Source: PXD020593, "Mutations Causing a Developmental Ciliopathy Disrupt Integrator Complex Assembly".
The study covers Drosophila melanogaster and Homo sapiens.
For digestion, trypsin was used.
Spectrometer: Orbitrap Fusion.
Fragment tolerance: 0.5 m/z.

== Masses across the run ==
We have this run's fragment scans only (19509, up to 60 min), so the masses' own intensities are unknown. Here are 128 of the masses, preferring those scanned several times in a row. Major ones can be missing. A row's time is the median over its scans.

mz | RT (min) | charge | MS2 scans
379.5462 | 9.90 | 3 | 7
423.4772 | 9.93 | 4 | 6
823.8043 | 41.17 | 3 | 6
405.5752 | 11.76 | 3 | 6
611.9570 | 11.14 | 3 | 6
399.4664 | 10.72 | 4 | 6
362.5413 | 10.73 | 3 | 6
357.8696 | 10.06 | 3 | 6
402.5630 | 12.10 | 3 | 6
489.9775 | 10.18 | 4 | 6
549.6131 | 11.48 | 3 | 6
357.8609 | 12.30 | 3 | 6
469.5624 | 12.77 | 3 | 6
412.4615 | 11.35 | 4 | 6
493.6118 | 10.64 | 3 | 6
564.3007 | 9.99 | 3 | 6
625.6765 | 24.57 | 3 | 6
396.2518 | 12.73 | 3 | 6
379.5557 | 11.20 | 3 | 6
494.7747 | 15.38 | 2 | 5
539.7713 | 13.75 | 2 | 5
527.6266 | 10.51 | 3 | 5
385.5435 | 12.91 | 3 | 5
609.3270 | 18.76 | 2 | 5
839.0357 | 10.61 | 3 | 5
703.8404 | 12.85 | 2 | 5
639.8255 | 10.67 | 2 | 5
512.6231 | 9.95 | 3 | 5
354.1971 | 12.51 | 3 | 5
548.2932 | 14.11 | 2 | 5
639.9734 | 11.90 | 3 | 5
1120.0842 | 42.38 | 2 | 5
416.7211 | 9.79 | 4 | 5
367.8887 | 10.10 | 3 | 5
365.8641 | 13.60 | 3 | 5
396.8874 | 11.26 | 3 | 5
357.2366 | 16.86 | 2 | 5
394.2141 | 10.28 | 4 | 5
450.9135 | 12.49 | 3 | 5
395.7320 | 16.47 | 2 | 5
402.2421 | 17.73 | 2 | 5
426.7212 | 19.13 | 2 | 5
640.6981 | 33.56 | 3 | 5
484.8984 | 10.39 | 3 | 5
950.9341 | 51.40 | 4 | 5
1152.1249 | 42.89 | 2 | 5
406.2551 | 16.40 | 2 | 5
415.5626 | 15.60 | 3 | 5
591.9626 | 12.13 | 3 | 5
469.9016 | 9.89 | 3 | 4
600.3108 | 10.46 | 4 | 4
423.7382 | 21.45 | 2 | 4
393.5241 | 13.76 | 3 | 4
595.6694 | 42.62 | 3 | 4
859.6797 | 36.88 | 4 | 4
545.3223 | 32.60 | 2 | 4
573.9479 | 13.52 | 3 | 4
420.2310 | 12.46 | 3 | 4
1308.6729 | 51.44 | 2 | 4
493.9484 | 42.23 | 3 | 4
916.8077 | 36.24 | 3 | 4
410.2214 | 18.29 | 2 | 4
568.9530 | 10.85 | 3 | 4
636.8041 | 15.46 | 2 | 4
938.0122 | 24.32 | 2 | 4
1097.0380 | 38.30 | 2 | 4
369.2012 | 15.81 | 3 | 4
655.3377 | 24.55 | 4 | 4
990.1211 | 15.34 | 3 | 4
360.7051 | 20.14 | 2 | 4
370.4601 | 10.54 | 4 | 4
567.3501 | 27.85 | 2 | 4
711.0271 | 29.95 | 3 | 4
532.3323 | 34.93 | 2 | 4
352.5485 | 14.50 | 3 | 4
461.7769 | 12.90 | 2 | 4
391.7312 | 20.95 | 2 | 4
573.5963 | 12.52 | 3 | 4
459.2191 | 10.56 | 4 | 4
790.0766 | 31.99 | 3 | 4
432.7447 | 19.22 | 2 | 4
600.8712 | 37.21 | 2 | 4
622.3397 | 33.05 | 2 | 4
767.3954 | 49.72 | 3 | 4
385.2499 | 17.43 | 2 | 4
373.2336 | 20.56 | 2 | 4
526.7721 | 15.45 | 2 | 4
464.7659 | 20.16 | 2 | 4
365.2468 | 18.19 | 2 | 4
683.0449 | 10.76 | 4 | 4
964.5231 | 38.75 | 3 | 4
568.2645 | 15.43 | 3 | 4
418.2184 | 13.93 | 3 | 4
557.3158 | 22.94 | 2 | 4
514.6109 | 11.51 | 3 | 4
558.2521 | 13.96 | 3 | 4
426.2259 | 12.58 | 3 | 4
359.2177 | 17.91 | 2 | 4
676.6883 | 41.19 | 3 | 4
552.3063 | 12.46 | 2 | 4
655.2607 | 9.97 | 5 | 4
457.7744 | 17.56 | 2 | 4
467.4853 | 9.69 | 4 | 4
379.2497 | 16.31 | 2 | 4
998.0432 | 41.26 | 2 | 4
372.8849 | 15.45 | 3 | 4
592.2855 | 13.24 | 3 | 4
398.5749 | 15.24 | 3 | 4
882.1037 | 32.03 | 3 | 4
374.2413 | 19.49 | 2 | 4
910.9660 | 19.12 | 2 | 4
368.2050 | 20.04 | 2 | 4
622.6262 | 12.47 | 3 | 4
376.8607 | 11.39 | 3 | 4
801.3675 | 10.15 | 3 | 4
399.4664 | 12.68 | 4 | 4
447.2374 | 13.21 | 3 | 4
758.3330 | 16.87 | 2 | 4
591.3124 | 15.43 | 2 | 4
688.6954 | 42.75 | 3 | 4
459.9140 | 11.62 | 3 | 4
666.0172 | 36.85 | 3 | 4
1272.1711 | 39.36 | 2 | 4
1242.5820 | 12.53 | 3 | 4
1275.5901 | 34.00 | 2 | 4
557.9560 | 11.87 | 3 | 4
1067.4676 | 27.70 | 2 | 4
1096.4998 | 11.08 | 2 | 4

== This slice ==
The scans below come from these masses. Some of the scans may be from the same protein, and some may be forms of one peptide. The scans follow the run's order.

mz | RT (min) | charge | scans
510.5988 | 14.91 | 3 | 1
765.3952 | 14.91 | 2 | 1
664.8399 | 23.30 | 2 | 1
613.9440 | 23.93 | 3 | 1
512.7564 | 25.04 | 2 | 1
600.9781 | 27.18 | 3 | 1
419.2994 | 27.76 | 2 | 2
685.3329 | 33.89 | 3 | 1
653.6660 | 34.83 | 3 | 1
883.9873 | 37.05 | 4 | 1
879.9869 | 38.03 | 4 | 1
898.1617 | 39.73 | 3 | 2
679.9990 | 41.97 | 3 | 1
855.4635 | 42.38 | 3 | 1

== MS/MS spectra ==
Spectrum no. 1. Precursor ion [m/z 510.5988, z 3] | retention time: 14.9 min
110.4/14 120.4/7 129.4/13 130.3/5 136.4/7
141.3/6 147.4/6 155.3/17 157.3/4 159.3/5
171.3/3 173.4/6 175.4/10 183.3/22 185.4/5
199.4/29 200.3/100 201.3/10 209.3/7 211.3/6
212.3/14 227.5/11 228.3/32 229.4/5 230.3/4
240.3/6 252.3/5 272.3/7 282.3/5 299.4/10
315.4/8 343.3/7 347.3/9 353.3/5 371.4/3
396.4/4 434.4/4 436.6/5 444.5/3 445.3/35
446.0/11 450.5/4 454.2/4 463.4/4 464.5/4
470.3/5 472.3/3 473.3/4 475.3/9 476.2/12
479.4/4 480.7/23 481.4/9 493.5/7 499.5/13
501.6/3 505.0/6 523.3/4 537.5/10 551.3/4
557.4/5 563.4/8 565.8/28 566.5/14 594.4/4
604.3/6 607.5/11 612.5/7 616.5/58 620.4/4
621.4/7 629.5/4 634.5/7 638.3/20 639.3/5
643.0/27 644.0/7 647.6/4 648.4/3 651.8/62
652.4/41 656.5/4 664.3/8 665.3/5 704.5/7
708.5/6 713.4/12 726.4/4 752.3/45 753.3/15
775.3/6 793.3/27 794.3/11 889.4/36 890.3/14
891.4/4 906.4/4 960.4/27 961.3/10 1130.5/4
Plausible peptides:
1. NLATGLAHNYQTAR: near certain
Identified fragments:
  445.3 y7 2+
  475.3 y4
  480.7 y8 2+
  537.5 y9 2+
  565.8 y10 2+
  607.5 y11-H2O 2+
  616.5 y11 2+
  638.3 y5
  639.3 y5 isotope
  643.0 b12 2+ or y12-H2O 2+
  651.8 y12 2+
  708.5 y13 2+
  752.3 y6
  753.3 y6 isotope
  889.4 y7
  890.3 y7 isotope
  960.4 y8
  961.3 y8 isotope

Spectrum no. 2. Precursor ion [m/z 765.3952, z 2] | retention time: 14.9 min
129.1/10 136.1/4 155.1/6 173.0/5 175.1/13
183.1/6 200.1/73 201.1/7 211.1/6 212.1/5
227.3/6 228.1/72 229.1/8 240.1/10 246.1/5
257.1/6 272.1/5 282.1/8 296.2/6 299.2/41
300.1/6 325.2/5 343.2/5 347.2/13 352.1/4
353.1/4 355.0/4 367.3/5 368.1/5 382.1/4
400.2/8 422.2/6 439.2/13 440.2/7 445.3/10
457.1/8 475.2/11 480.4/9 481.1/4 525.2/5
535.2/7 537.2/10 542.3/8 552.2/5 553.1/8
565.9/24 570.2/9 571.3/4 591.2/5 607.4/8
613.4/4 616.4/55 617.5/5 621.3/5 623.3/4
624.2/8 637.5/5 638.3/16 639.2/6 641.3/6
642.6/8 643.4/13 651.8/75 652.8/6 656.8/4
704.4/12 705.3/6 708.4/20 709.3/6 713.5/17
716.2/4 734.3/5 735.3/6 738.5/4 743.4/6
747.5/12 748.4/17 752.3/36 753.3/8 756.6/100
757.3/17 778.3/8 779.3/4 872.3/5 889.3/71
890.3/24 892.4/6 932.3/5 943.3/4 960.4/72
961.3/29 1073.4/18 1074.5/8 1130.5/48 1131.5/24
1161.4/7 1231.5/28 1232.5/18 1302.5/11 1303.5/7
Same neutral mass as scan 1, in a different charge state and at about the same time. Shared peaks include that scan's y7, y7 2+, y8, y9 2+, y10 2+, y11 2+, y12 2+ and y13 2+.
Plausible peptides:
1. NLATGLAHNYQTAR: near certain
Identified fragments:
  136.1 Imm-Y
  175.1 y1
  200.1 a2
  211.1 b2-NH3
  228.1 b2
  246.1 y2
  282.1 b3-NH3
  299.2 b3
  347.2 y3
  382.1 b4-H2O
  400.2 b4
  439.2 b5-H2O
  445.3 y7 2+
  457.1 b5
  475.2 y4
  537.2 y9 2+
  542.3 a6
  552.2 b6-H2O
  553.1 b6-NH3
  565.9 y10 2+
  570.2 b6
  571.3 b6 isotope
  607.4 y11-H2O 2+
  616.4 y11 2+
  623.3 b7-H2O
  624.2 b7-NH3
  638.3 y5
  639.2 y5 isotope
  641.3 b7
  642.6 b12 2+ or y12-H2O 2+
  651.8 y12 2+
  708.4 y13 2+
  734.3 y6-H2O
  735.3 y6-NH3
  752.3 y6
  753.3 y6 isotope
  756.6 parent-H2O 2+
  757.3 parent-NH3 2+
  778.3 b8
  779.3 b8 isotope
  872.3 y7-NH3
  889.3 y7
  890.3 y7 isotope
  892.4 b9
  943.3 y8-NH3
  960.4 y8
  961.3 y8 isotope
  1073.4 y9
  1074.5 y9 isotope
  1130.5 y10
  1131.5 y10 isotope
  1231.5 y11
  1232.5 y11 isotope
  1302.5 y12
  1303.5 y12 isotope

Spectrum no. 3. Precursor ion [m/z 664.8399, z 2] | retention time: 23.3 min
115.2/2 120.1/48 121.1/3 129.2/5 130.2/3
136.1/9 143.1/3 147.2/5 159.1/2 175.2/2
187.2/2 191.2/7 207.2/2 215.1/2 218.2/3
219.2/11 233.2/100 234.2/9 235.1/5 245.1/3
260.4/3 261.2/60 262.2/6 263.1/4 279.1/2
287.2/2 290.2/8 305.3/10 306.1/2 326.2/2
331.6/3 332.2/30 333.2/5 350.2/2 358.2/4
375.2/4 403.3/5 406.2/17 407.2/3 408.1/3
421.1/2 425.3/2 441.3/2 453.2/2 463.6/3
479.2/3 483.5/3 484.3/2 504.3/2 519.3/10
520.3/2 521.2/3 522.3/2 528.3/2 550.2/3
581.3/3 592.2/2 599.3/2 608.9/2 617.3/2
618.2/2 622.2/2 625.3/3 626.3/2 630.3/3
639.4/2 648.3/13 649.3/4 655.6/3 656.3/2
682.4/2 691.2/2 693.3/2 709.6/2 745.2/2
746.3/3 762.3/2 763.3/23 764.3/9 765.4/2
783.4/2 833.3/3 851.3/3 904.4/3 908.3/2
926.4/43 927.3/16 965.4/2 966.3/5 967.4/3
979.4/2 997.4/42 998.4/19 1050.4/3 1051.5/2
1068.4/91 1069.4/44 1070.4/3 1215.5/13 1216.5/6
Plausible peptides:
1. IFAAYDELTSAK: near certain
Identified fragments:
  120.1 Imm-F
  136.1 Imm-Y
  147.2 y1
  218.2 y2
  233.2 a2
  261.2 b2
  287.2 y3-H2O
  305.3 y3
  332.2 b3
  375.2 a4
  403.3 b4
  406.2 y4
  407.2 y4 isotope
  519.3 y5
  520.3 y5 isotope
  630.3 y6-H2O
  648.3 y6
  649.3 y6 isotope
  763.3 y7
  764.3 y7 isotope
  908.3 y8-H2O
  926.4 y8
  927.3 y8 isotope
  979.4 y9-H2O
  997.4 y9
  998.4 y9 isotope
  1050.4 y10-H2O
  1068.4 y10
  1069.4 y10 isotope
  1215.5 y11
  1216.5 y11 isotope

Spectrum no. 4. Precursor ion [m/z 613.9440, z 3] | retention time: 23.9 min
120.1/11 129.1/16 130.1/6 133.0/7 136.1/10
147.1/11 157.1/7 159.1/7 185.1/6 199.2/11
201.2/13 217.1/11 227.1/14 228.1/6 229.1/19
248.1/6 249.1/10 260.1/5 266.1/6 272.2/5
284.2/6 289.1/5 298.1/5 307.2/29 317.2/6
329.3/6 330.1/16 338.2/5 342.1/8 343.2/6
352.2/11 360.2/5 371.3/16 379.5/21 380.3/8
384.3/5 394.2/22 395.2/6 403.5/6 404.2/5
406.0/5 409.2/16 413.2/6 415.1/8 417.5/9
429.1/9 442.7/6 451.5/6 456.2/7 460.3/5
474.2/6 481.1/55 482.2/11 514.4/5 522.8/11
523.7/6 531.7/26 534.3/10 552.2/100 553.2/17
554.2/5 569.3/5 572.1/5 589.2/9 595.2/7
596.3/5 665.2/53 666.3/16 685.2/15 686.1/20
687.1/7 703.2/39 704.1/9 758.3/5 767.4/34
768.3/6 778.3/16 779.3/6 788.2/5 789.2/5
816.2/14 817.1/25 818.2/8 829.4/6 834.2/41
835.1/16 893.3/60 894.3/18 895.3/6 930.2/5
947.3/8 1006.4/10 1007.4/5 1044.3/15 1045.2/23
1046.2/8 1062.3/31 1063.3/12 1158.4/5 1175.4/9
Plausible peptides:
1. QHYC(cam)NMIDLLASSC(cam)K: near certain
Identified fragments:
  136.1 Imm-Y
  147.1 y1
  248.1 b2-H2O
  249.1 b2-NH3
  266.1 b2
  307.2 y2
  352.2 b5 2+
  394.2 y3
  395.2 y3 isotope
  417.5 b6 2+
  429.1 b3
  474.2 b7 2+
  481.1 y4
  482.2 y4 isotope
  522.8 b8-H2O 2+
  531.7 b8 2+
  552.2 y5
  553.2 y5 isotope
  569.3 y10 2+
  589.2 b4
  665.2 y6
  666.3 y6 isotope
  685.2 b5-H2O
  686.1 b5-NH3
  687.1 b5-NH3 isotope
  703.2 b5
  704.1 b5 isotope
  767.4 b13 2+
  778.3 y7
  779.3 y7 isotope
  816.2 b6-H2O
  817.1 b6-NH3
  818.2 b6-NH3 isotope
  834.2 b6
  835.1 b6 isotope
  893.3 y8
  894.3 y8 isotope
  930.2 b7-NH3
  947.3 b7
  1006.4 y9
  1007.4 y9 isotope
  1062.3 b8
  1063.3 b8 isotope
  1158.4 b9-NH3
  1175.4 b9

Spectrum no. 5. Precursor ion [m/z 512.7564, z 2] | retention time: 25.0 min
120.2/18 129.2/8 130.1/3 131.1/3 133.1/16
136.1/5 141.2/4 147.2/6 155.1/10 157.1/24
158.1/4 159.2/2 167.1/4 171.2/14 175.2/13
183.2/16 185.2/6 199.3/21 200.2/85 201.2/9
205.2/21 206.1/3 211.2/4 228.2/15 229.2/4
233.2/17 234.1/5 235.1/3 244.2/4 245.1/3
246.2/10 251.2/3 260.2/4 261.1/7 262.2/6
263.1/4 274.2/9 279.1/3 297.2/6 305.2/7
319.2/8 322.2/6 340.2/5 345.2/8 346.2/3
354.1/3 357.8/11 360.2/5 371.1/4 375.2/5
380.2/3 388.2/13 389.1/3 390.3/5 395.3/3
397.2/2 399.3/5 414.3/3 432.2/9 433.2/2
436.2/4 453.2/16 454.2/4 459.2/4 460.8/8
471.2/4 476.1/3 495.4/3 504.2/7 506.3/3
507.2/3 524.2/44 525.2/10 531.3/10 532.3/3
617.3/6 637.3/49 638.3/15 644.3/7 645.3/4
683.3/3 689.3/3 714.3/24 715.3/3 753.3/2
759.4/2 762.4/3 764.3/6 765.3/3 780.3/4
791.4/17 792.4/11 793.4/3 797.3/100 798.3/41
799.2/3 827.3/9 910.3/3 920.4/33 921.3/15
Plausible peptides:
1. NLC(cam)LAMFR: near certain
Identified fragments:
  120.2 Imm-F
  157.1 y1-H2O
  175.2 y1
  200.2 a2
  211.2 b2-NH3
  228.2 b2
  305.2 y2-NH3
  322.2 y2
  360.2 a3
  371.1 b3-NH3
  388.2 b3
  389.1 b3 isotope
  436.2 y3-NH3
  453.2 y3
  454.2 y3 isotope
  524.2 y4
  525.2 y4 isotope
  637.3 y5
  638.3 y5 isotope
  797.3 y6
  798.3 y6 isotope

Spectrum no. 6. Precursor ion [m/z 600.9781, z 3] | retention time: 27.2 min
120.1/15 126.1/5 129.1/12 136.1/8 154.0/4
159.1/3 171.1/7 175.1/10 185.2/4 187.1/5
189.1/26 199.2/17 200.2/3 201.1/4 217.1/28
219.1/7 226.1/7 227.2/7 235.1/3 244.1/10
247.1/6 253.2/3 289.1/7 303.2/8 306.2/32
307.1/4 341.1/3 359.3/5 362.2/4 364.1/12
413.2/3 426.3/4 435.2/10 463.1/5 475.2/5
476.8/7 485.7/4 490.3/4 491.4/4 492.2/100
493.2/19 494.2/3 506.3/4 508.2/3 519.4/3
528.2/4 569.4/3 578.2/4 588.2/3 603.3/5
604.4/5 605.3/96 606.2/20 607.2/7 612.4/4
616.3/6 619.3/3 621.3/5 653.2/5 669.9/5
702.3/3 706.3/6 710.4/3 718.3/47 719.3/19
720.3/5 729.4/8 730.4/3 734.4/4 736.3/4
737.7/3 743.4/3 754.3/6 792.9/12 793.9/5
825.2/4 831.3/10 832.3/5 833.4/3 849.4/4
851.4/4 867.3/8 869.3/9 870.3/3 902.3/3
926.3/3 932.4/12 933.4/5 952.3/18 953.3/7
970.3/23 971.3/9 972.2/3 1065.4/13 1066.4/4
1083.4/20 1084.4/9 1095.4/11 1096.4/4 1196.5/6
Plausible peptides:
1. SEFVDKYTIIIGEMR: near certain
Identified fragments:
  120.1 Imm-F
  136.1 Imm-Y
  175.1 y1
  189.1 a2
  217.1 b2
  306.2 y2
  364.1 b3
  435.2 y3 or b7 2+
  463.1 b4
  492.2 y4
  493.2 y4 isotope
  578.2 b5
  605.3 y5
  606.2 y5 isotope
  612.4 y10 2+
  669.9 y11 2+
  706.3 b6
  718.3 y6
  792.9 y13 2+
  831.3 y7
  832.3 y7 isotope
  869.3 b7
  870.3 b7 isotope
  932.4 y8
  933.4 y8 isotope
  952.3 b8-H2O
  953.3 b8-H2O isotope
  970.3 b8
  971.3 b8 isotope
  1065.4 b9-H2O
  1066.4 b9-H2O isotope
  1083.4 b9
  1084.4 b9 isotope
  1095.4 y9
  1096.4 y9 isotope
  1196.5 b10

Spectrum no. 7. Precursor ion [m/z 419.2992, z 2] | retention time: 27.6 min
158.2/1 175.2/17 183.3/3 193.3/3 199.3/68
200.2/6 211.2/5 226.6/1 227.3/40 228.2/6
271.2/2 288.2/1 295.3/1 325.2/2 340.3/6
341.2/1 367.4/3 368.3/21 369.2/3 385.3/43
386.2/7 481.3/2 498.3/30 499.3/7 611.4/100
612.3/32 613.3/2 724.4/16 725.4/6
Plausible peptides:
1. LLLIPLR: near certain
Identified fragments:
  175.2 y1
  199.3 a2
  227.3 b2
  288.2 y2
  340.3 b3
  367.4 y3-H2O
  368.3 y3-NH3
  369.2 y3-NH3 isotope
  385.3 y3
  386.2 y3 isotope
  481.3 y4-NH3
  498.3 y4
  499.3 y4 isotope
  611.4 y5
  612.3 y5 isotope
  724.4 y6
  725.4 y6 isotope

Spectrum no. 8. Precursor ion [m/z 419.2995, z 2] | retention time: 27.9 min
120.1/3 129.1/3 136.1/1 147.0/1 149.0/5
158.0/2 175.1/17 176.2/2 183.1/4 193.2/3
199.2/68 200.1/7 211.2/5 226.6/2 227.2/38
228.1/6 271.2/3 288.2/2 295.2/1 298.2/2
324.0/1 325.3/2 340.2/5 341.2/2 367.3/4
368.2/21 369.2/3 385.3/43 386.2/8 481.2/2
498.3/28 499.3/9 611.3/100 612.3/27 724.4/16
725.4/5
Same precursor as scan 7 and at about the same time. The peaks in common include scan 7's b2, b3, y1, y2, y3, y4, y5 and y6.
Plausible peptides:
1. LLLIPLR: near certain
Identified fragments:
  175.1 y1
  199.2 a2
  227.2 b2
  271.2 y2-NH3
  288.2 y2
  340.2 b3
  367.3 y3-H2O
  368.2 y3-NH3
  369.2 y3-NH3 isotope
  385.3 y3
  386.2 y3 isotope
  481.2 y4-NH3
  498.3 y4
  499.3 y4 isotope
  611.3 y5
  612.3 y5 isotope
  724.4 y6
  725.4 y6 isotope

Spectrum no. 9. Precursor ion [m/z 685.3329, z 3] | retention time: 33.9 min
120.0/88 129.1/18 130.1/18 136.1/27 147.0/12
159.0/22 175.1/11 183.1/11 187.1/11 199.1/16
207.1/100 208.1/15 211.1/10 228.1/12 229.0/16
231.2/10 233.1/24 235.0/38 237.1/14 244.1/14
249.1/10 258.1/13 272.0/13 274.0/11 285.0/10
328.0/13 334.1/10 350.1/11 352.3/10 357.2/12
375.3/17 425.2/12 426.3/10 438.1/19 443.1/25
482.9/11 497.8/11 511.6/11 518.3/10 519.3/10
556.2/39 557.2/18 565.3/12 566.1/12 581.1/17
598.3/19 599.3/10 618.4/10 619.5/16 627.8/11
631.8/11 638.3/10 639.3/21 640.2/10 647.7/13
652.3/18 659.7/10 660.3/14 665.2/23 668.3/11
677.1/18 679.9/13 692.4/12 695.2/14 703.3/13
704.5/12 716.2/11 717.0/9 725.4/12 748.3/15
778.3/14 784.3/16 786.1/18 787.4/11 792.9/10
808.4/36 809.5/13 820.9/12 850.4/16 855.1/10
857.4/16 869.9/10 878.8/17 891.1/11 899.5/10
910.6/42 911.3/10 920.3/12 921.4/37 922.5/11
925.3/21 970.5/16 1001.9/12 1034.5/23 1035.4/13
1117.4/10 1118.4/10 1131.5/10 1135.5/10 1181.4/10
Plausible peptides:
1. SFDSAVEHFLAFM(ox)LGGGPR: near certain
Identified fragments:
  120.0 Imm-F
  175.1 y1
  207.1 a2
  235.0 b2
  350.1 b3
  425.2 y5-H2O
  443.1 y5
  556.2 y6
  557.2 y6 isotope
  703.3 y7
  850.4 y8
  910.6 y17 2+
  921.4 y9
  922.5 y9 isotope
  1034.5 y10
  1035.4 y10 isotope

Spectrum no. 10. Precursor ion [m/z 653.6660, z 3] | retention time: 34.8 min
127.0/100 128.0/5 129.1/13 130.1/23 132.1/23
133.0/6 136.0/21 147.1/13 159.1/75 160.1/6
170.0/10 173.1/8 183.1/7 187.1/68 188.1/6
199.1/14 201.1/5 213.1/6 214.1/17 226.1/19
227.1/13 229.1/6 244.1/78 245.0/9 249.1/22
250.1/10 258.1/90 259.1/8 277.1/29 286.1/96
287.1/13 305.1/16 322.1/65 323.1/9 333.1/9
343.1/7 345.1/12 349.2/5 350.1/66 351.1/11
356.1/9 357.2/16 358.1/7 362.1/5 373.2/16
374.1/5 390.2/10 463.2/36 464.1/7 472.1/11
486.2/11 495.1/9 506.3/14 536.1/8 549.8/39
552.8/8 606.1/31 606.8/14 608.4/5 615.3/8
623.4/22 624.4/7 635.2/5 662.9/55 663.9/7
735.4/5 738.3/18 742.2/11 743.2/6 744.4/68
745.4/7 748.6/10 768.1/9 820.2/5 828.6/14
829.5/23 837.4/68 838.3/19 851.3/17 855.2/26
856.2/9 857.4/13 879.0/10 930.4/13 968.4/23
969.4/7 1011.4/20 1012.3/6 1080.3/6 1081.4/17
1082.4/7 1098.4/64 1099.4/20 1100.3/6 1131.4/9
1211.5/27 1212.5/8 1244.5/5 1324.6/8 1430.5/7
Plausible peptides:
1. VWWYLLSC(cam)LDHELPK: near certain
Identified fragments:
  129.1 y1-H2O
  130.1 y1-NH3
  136.0 Imm-Y
  147.1 y1
  159.1 Imm-W
  226.1 y2-H2O
  244.1 y2
  258.1 a2
  286.1 b2
  357.2 y3
  472.1 b3
  486.2 y4
  506.3 y8 2+
  549.8 y9 2+
  606.1 y10 2+
  623.4 y5
  624.4 y5 isotope
  635.2 b4
  662.9 y11 2+
  735.4 y12-H2O 2+
  738.3 y6
  744.4 y12 2+
  837.4 y13 2+
  851.3 y7
  930.4 y14 2+ or b7-H2O
  1011.4 y8
  1012.3 y8 isotope
  1098.4 y9
  1099.4 y9 isotope
  1211.5 y10
  1212.5 y10 isotope
  1324.6 y11

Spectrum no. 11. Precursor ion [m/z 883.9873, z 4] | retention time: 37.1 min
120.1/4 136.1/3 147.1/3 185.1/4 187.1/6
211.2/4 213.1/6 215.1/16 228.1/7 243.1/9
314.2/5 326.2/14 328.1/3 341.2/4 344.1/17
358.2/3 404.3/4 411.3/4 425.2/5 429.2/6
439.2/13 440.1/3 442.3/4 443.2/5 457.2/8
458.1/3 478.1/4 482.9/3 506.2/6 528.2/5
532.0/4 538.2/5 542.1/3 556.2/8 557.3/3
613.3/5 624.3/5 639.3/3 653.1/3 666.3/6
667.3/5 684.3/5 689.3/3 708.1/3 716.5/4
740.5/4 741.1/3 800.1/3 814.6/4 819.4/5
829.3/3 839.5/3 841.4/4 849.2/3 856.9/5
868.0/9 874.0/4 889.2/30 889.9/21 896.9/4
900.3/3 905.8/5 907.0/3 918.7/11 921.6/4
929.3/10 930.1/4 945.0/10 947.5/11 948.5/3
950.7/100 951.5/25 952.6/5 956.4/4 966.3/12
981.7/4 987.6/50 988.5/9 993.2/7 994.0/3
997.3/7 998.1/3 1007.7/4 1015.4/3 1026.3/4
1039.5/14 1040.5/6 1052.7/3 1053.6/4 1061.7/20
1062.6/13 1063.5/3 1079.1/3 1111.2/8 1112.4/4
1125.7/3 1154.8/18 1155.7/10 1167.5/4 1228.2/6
Plausible peptides:
1. LETLVQPSPLM(ox)SVEVFQQHWKPLLAAAVSGLK: near certain
Identified fragments:
  147.1 y1
  215.1 a2
  243.1 b2 or y2-NH3
  326.2 b3-H2O
  344.1 b3
  404.3 y4
  439.2 b4-H2O
  440.1 b4-H2O isotope
  457.2 b4
  458.1 b4 isotope
  538.2 b5-H2O
  556.2 b5
  666.3 b6-H2O
  684.3 b6
  829.3 y9
  874.0 y16 2+
  889.2 y24 3+
  947.5 y17 2+
  950.7 y26 3+
  1039.5 y11
  1040.5 y11 isotope
  1061.7 y19 2+
  1154.8 y21 2+
  1228.2 y22 2+

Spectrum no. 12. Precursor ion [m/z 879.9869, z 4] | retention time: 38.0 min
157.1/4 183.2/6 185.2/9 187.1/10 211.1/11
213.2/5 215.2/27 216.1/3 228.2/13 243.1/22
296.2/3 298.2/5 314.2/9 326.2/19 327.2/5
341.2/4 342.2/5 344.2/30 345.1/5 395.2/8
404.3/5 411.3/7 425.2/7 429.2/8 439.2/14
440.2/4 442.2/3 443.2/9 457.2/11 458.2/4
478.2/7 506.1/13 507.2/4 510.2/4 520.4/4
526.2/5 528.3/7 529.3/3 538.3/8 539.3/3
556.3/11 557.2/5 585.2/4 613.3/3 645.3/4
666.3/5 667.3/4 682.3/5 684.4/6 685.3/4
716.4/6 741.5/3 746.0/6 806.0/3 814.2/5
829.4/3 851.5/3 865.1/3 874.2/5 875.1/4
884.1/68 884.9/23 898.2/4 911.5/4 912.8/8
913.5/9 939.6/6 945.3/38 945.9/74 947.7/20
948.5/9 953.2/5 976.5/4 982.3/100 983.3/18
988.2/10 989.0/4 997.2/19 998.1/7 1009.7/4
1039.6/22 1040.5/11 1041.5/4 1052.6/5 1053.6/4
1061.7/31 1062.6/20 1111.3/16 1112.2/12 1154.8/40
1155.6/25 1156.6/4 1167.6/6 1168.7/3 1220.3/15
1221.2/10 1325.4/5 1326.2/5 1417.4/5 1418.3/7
Against scan 11, the neutral mass is about 16.00 Da lighter. Recurring here: scan 11's b6, y4, y9, y11, y16 2+, y17 2+, y19 2+ and y21 2+. Moved by the same mass, divided by the ion's charge: that scan's y22 2+ to 1220.3, y24 3+ to 884.1, y26 3+ to 945.3.
Plausible peptides:
1. LETLVQPSPLMSVEVFQQHWKPLLAAAVSGLK: near certain
Identified fragments:
  215.2 a2
  243.1 b2
  326.2 b3-H2O
  344.2 b3
  404.3 y4
  439.2 b4-H2O
  440.2 b4-H2O isotope
  457.2 b4
  458.2 b4 isotope
  538.3 b5-H2O
  539.3 b5-H2O isotope
  556.3 b5
  557.2 b5 isotope
  645.3 y7
  666.3 b6-H2O
  684.4 b6
  685.3 b6 isotope
  716.4 y8
  829.4 y9
  874.2 y16 2+
  884.1 y24 3+
  945.3 y26 3+
  947.7 y17 2+
  988.2 y18-H2O 2+ or y27 3+
  997.2 y18 2+
  1039.6 y11
  1040.5 y11 isotope
  1061.7 y19 2+
  1111.3 y20 2+
  1154.8 y21 2+
  1167.6 y12
  1168.7 y12 isotope
  1220.3 y22 2+
  1325.4 y24 2+
  1417.4 y26 2+

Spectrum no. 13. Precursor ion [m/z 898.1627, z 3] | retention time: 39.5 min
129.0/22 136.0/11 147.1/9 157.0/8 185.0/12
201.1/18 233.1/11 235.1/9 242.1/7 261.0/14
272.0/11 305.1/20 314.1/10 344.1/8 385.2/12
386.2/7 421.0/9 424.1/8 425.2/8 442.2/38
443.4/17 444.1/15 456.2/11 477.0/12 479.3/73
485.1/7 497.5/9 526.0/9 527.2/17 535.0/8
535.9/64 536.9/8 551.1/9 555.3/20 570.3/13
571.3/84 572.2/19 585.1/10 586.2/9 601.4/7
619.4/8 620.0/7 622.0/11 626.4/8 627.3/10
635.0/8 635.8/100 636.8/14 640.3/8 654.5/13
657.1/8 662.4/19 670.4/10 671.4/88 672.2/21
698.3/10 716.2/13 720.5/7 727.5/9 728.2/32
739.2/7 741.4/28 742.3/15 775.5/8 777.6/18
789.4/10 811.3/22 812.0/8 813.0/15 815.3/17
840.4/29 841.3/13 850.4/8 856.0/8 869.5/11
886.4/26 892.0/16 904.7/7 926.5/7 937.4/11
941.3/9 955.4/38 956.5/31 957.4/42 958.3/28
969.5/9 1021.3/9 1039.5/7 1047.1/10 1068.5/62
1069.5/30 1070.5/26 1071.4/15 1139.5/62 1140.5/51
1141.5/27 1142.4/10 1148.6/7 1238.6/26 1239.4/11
Plausible peptides:
1. KIQDC(cam)AVAALAEALVALDVSVIHSAK: near certain
Identified fragments:
  129.0 y1-H2O
  147.1 y1
  201.1 y2-NH3
  242.1 b2
  305.1 y3
  424.1 y4-H2O
  442.2 y4
  479.3 b9 2+
  485.1 b4
  535.0 y10 2+
  535.9 b10 2+
  555.3 y5
  570.3 y11 2+
  571.3 b11 2+
  620.0 y12 2+
  635.8 b12 2+
  662.4 b13-H2O 2+
  671.4 b13 2+
  698.3 b6-H2O
  716.2 b6
  728.2 b14 2+
  741.4 y7
  742.3 y7 isotope
  777.6 b15 2+
  813.0 b16 2+
  815.3 b7
  840.4 y8
  841.3 y8 isotope
  869.5 b17 2+
  886.4 b8
  955.4 y9
  957.4 b9
  958.3 b9 isotope
  1068.5 y10
  1139.5 y11
  1140.5 y11 isotope
  1238.6 y12
  1239.4 y12 isotope

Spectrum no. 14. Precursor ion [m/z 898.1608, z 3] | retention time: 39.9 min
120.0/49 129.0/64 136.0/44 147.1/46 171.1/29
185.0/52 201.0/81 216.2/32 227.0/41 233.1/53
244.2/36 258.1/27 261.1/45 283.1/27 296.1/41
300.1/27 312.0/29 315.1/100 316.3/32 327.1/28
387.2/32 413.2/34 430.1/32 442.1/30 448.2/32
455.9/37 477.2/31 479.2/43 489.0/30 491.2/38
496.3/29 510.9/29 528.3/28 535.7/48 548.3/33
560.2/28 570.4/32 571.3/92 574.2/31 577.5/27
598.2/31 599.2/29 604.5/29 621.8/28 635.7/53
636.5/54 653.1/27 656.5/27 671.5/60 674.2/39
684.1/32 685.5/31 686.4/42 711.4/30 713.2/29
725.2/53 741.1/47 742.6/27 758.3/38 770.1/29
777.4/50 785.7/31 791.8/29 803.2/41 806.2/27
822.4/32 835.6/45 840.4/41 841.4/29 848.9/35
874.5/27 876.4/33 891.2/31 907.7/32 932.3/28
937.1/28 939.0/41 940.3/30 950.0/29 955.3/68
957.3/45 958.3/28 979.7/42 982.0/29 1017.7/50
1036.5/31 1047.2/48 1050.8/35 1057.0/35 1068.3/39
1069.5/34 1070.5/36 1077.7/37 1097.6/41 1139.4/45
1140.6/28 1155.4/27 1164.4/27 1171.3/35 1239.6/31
Same precursor as scan 13 and at about the same time. Recurring here: that scan's b11 2+, b12 2+, b15 2+, y4, y7, y8, y9 and y11.
Plausible peptides:
1. KIQDC(cam)AVAALAEALVALDVSVIHSAK: near certain
Identified fragments:
  442.1 y4
  479.2 b9 2+
  571.3 b11 2+
  635.7 b12 2+
  741.1 y7
  777.4 b15 2+
  840.4 y8
  940.3 b9-NH3
  955.3 y9
  957.3 b9
  958.3 b9 isotope
  1139.4 y11
  1140.6 y11 isotope

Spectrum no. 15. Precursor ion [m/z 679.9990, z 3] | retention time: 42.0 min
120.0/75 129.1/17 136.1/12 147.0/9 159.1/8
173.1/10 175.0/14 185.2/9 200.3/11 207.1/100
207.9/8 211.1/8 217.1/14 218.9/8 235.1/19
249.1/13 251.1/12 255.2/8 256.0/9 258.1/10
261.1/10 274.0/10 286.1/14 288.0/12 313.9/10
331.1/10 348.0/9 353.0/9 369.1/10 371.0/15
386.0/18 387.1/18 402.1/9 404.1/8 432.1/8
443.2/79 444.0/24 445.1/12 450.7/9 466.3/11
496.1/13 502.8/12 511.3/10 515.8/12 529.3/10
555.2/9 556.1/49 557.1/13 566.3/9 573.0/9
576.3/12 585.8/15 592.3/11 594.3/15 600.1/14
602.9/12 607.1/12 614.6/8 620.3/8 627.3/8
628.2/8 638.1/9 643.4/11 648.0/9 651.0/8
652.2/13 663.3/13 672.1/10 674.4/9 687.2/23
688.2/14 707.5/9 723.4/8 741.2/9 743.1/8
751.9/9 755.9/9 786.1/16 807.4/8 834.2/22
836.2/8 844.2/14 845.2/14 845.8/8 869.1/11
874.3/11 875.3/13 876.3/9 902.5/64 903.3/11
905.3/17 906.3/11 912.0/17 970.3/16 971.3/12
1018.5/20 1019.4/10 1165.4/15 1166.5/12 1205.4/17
Relative to scan 9, this peptide measures about 16.00 Da lighter. The peaks in common include scan 9's y1, y5 and y6. Moved by the same mass, divided by the ion's charge: scan 9's y7 to 687.2, y8 to 834.2, y9 to 905.3, y10 to 1018.5, y17 2+ to 902.5.
Plausible peptides:
1. SFDSAVEHFLAFMLGGGPR: near certain
Identified fragments:
  120.0 Imm-F
  175.0 y1
  207.1 a2
  369.1 y4-NH3
  386.0 y4
  443.2 y5
  444.0 y5 isotope
  556.1 y6
  557.1 y6 isotope
  602.9 b11 2+
  607.1 b6
  687.2 y7
  834.2 y8
  845.2 a8 or y16 2+
  902.5 y17 2+
  905.3 y9
  906.3 y9 isotope
  1018.5 y10
  1019.4 y10 isotope
  1165.4 y11
  1166.5 y11 isotope

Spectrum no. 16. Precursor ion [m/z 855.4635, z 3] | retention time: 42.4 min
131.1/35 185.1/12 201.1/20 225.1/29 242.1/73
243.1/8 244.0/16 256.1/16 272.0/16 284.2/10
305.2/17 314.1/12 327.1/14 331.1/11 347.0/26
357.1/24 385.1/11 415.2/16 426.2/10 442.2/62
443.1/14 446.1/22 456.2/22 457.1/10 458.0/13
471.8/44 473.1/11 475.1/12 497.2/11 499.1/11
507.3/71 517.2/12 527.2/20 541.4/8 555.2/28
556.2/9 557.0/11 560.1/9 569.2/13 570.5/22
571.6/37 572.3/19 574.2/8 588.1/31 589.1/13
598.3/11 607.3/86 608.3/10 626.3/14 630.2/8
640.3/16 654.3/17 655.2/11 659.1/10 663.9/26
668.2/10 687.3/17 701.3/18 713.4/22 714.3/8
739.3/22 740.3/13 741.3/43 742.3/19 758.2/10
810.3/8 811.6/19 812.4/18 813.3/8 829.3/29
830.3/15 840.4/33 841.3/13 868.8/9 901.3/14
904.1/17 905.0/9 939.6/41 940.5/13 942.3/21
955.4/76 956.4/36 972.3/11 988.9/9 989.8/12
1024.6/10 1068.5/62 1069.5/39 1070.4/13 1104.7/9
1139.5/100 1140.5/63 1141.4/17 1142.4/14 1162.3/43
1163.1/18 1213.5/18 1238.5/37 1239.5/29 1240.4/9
Against scan 14, the neutral mass is about 128.09 Da lighter. The peaks in common include scan 14's y4, y7, y8, y9 and y11. Shifted by that mass, divided by the ion's charge: that scan's b9 to 829.3 (b8 here), b11 2+ to 507.3 (b10 2+ here), b15 2+ to 713.4 (b14 2+ here).
Plausible peptides:
1. IQDC(cam)AVAALAEALVALDVSVIHSAK: near certain
Identified fragments:
  201.1 y2-NH3
  242.1 b2
  305.2 y3
  357.1 b3
  442.2 y4
  443.1 y4 isotope
  471.8 b9 2+
  499.1 b4-H2O
  507.3 b10 2+
  517.2 b4
  555.2 y5
  556.2 y5 isotope
  560.1 a5
  588.1 b5
  589.1 b5 isotope
  607.3 b12 2+
  654.3 y6
  663.9 b13 2+
  687.3 b6
  713.4 b14 2+
  741.3 y7
  742.3 y7 isotope
  758.2 b7
  829.3 b8
  830.3 b8 isotope
  840.4 y8
  841.3 y8 isotope
  904.1 y18 2+
  939.6 y19 2+
  942.3 b9
  955.4 y9
  956.4 y9 isotope
  988.9 y20 2+
  1024.6 y21 2+
  1068.5 y10
  1069.5 y10 isotope
  1104.7 y22 2+
  1139.5 y11
  1140.5 y11 isotope
  1162.3 y23 2+
  1213.5 b12
  1238.5 y12
  1239.5 y12 isotope

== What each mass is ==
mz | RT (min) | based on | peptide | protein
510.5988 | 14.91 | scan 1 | NLATGLAHNYQTAR | Rif1
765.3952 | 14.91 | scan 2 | NLATGLAHNYQTAR | Rif1
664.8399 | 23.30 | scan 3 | IFAAYDELTSAK | Rif1
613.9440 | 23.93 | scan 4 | QHYC(cam)NMIDLLASSC(cam)K | Rif1
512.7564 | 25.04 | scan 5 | NLC(cam)LAMFR | Rif1
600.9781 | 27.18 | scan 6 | SEFVDKYTIIIGEMR | Rif1
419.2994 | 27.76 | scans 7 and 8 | LLLIPLR | Rif1 (or a close relative)
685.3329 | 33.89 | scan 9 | SFDSAVEHFLAFM(ox)LGGGPR | Rif1
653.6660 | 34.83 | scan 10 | VWWYLLSC(cam)LDHELPK | Rif1
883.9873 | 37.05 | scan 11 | LETLVQPSPLM(ox)SVEVFQQHWKPLLAAAVSGLK | Rif1
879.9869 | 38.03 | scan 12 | LETLVQPSPLMSVEVFQQHWKPLLAAAVSGLK | Rif1
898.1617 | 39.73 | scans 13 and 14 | KIQDC(cam)AVAALAEALVALDVSVIHSAK | Rif1
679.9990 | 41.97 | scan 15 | SFDSAVEHFLAFMLGGGPR | Rif1
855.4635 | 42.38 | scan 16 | IQDC(cam)AVAALAEALVALDVSVIHSAK | Rif1

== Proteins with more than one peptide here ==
- Scans 1, 2, 3, 4, 5, 6, 7, 8, 9, 10, 11, 12, 13, 14, 15 and 16: 11 peptides of Telomere-associated protein RIF1 (Rif1, Q9XZ34, Drosophila melanogaster). These scans cover residues 30-44, 76-101, 108-122, 183-194, 198-204, 220-267, 295-326 and 347-354 of its 1416 residues. 1 of the peptides could also come from a close relative.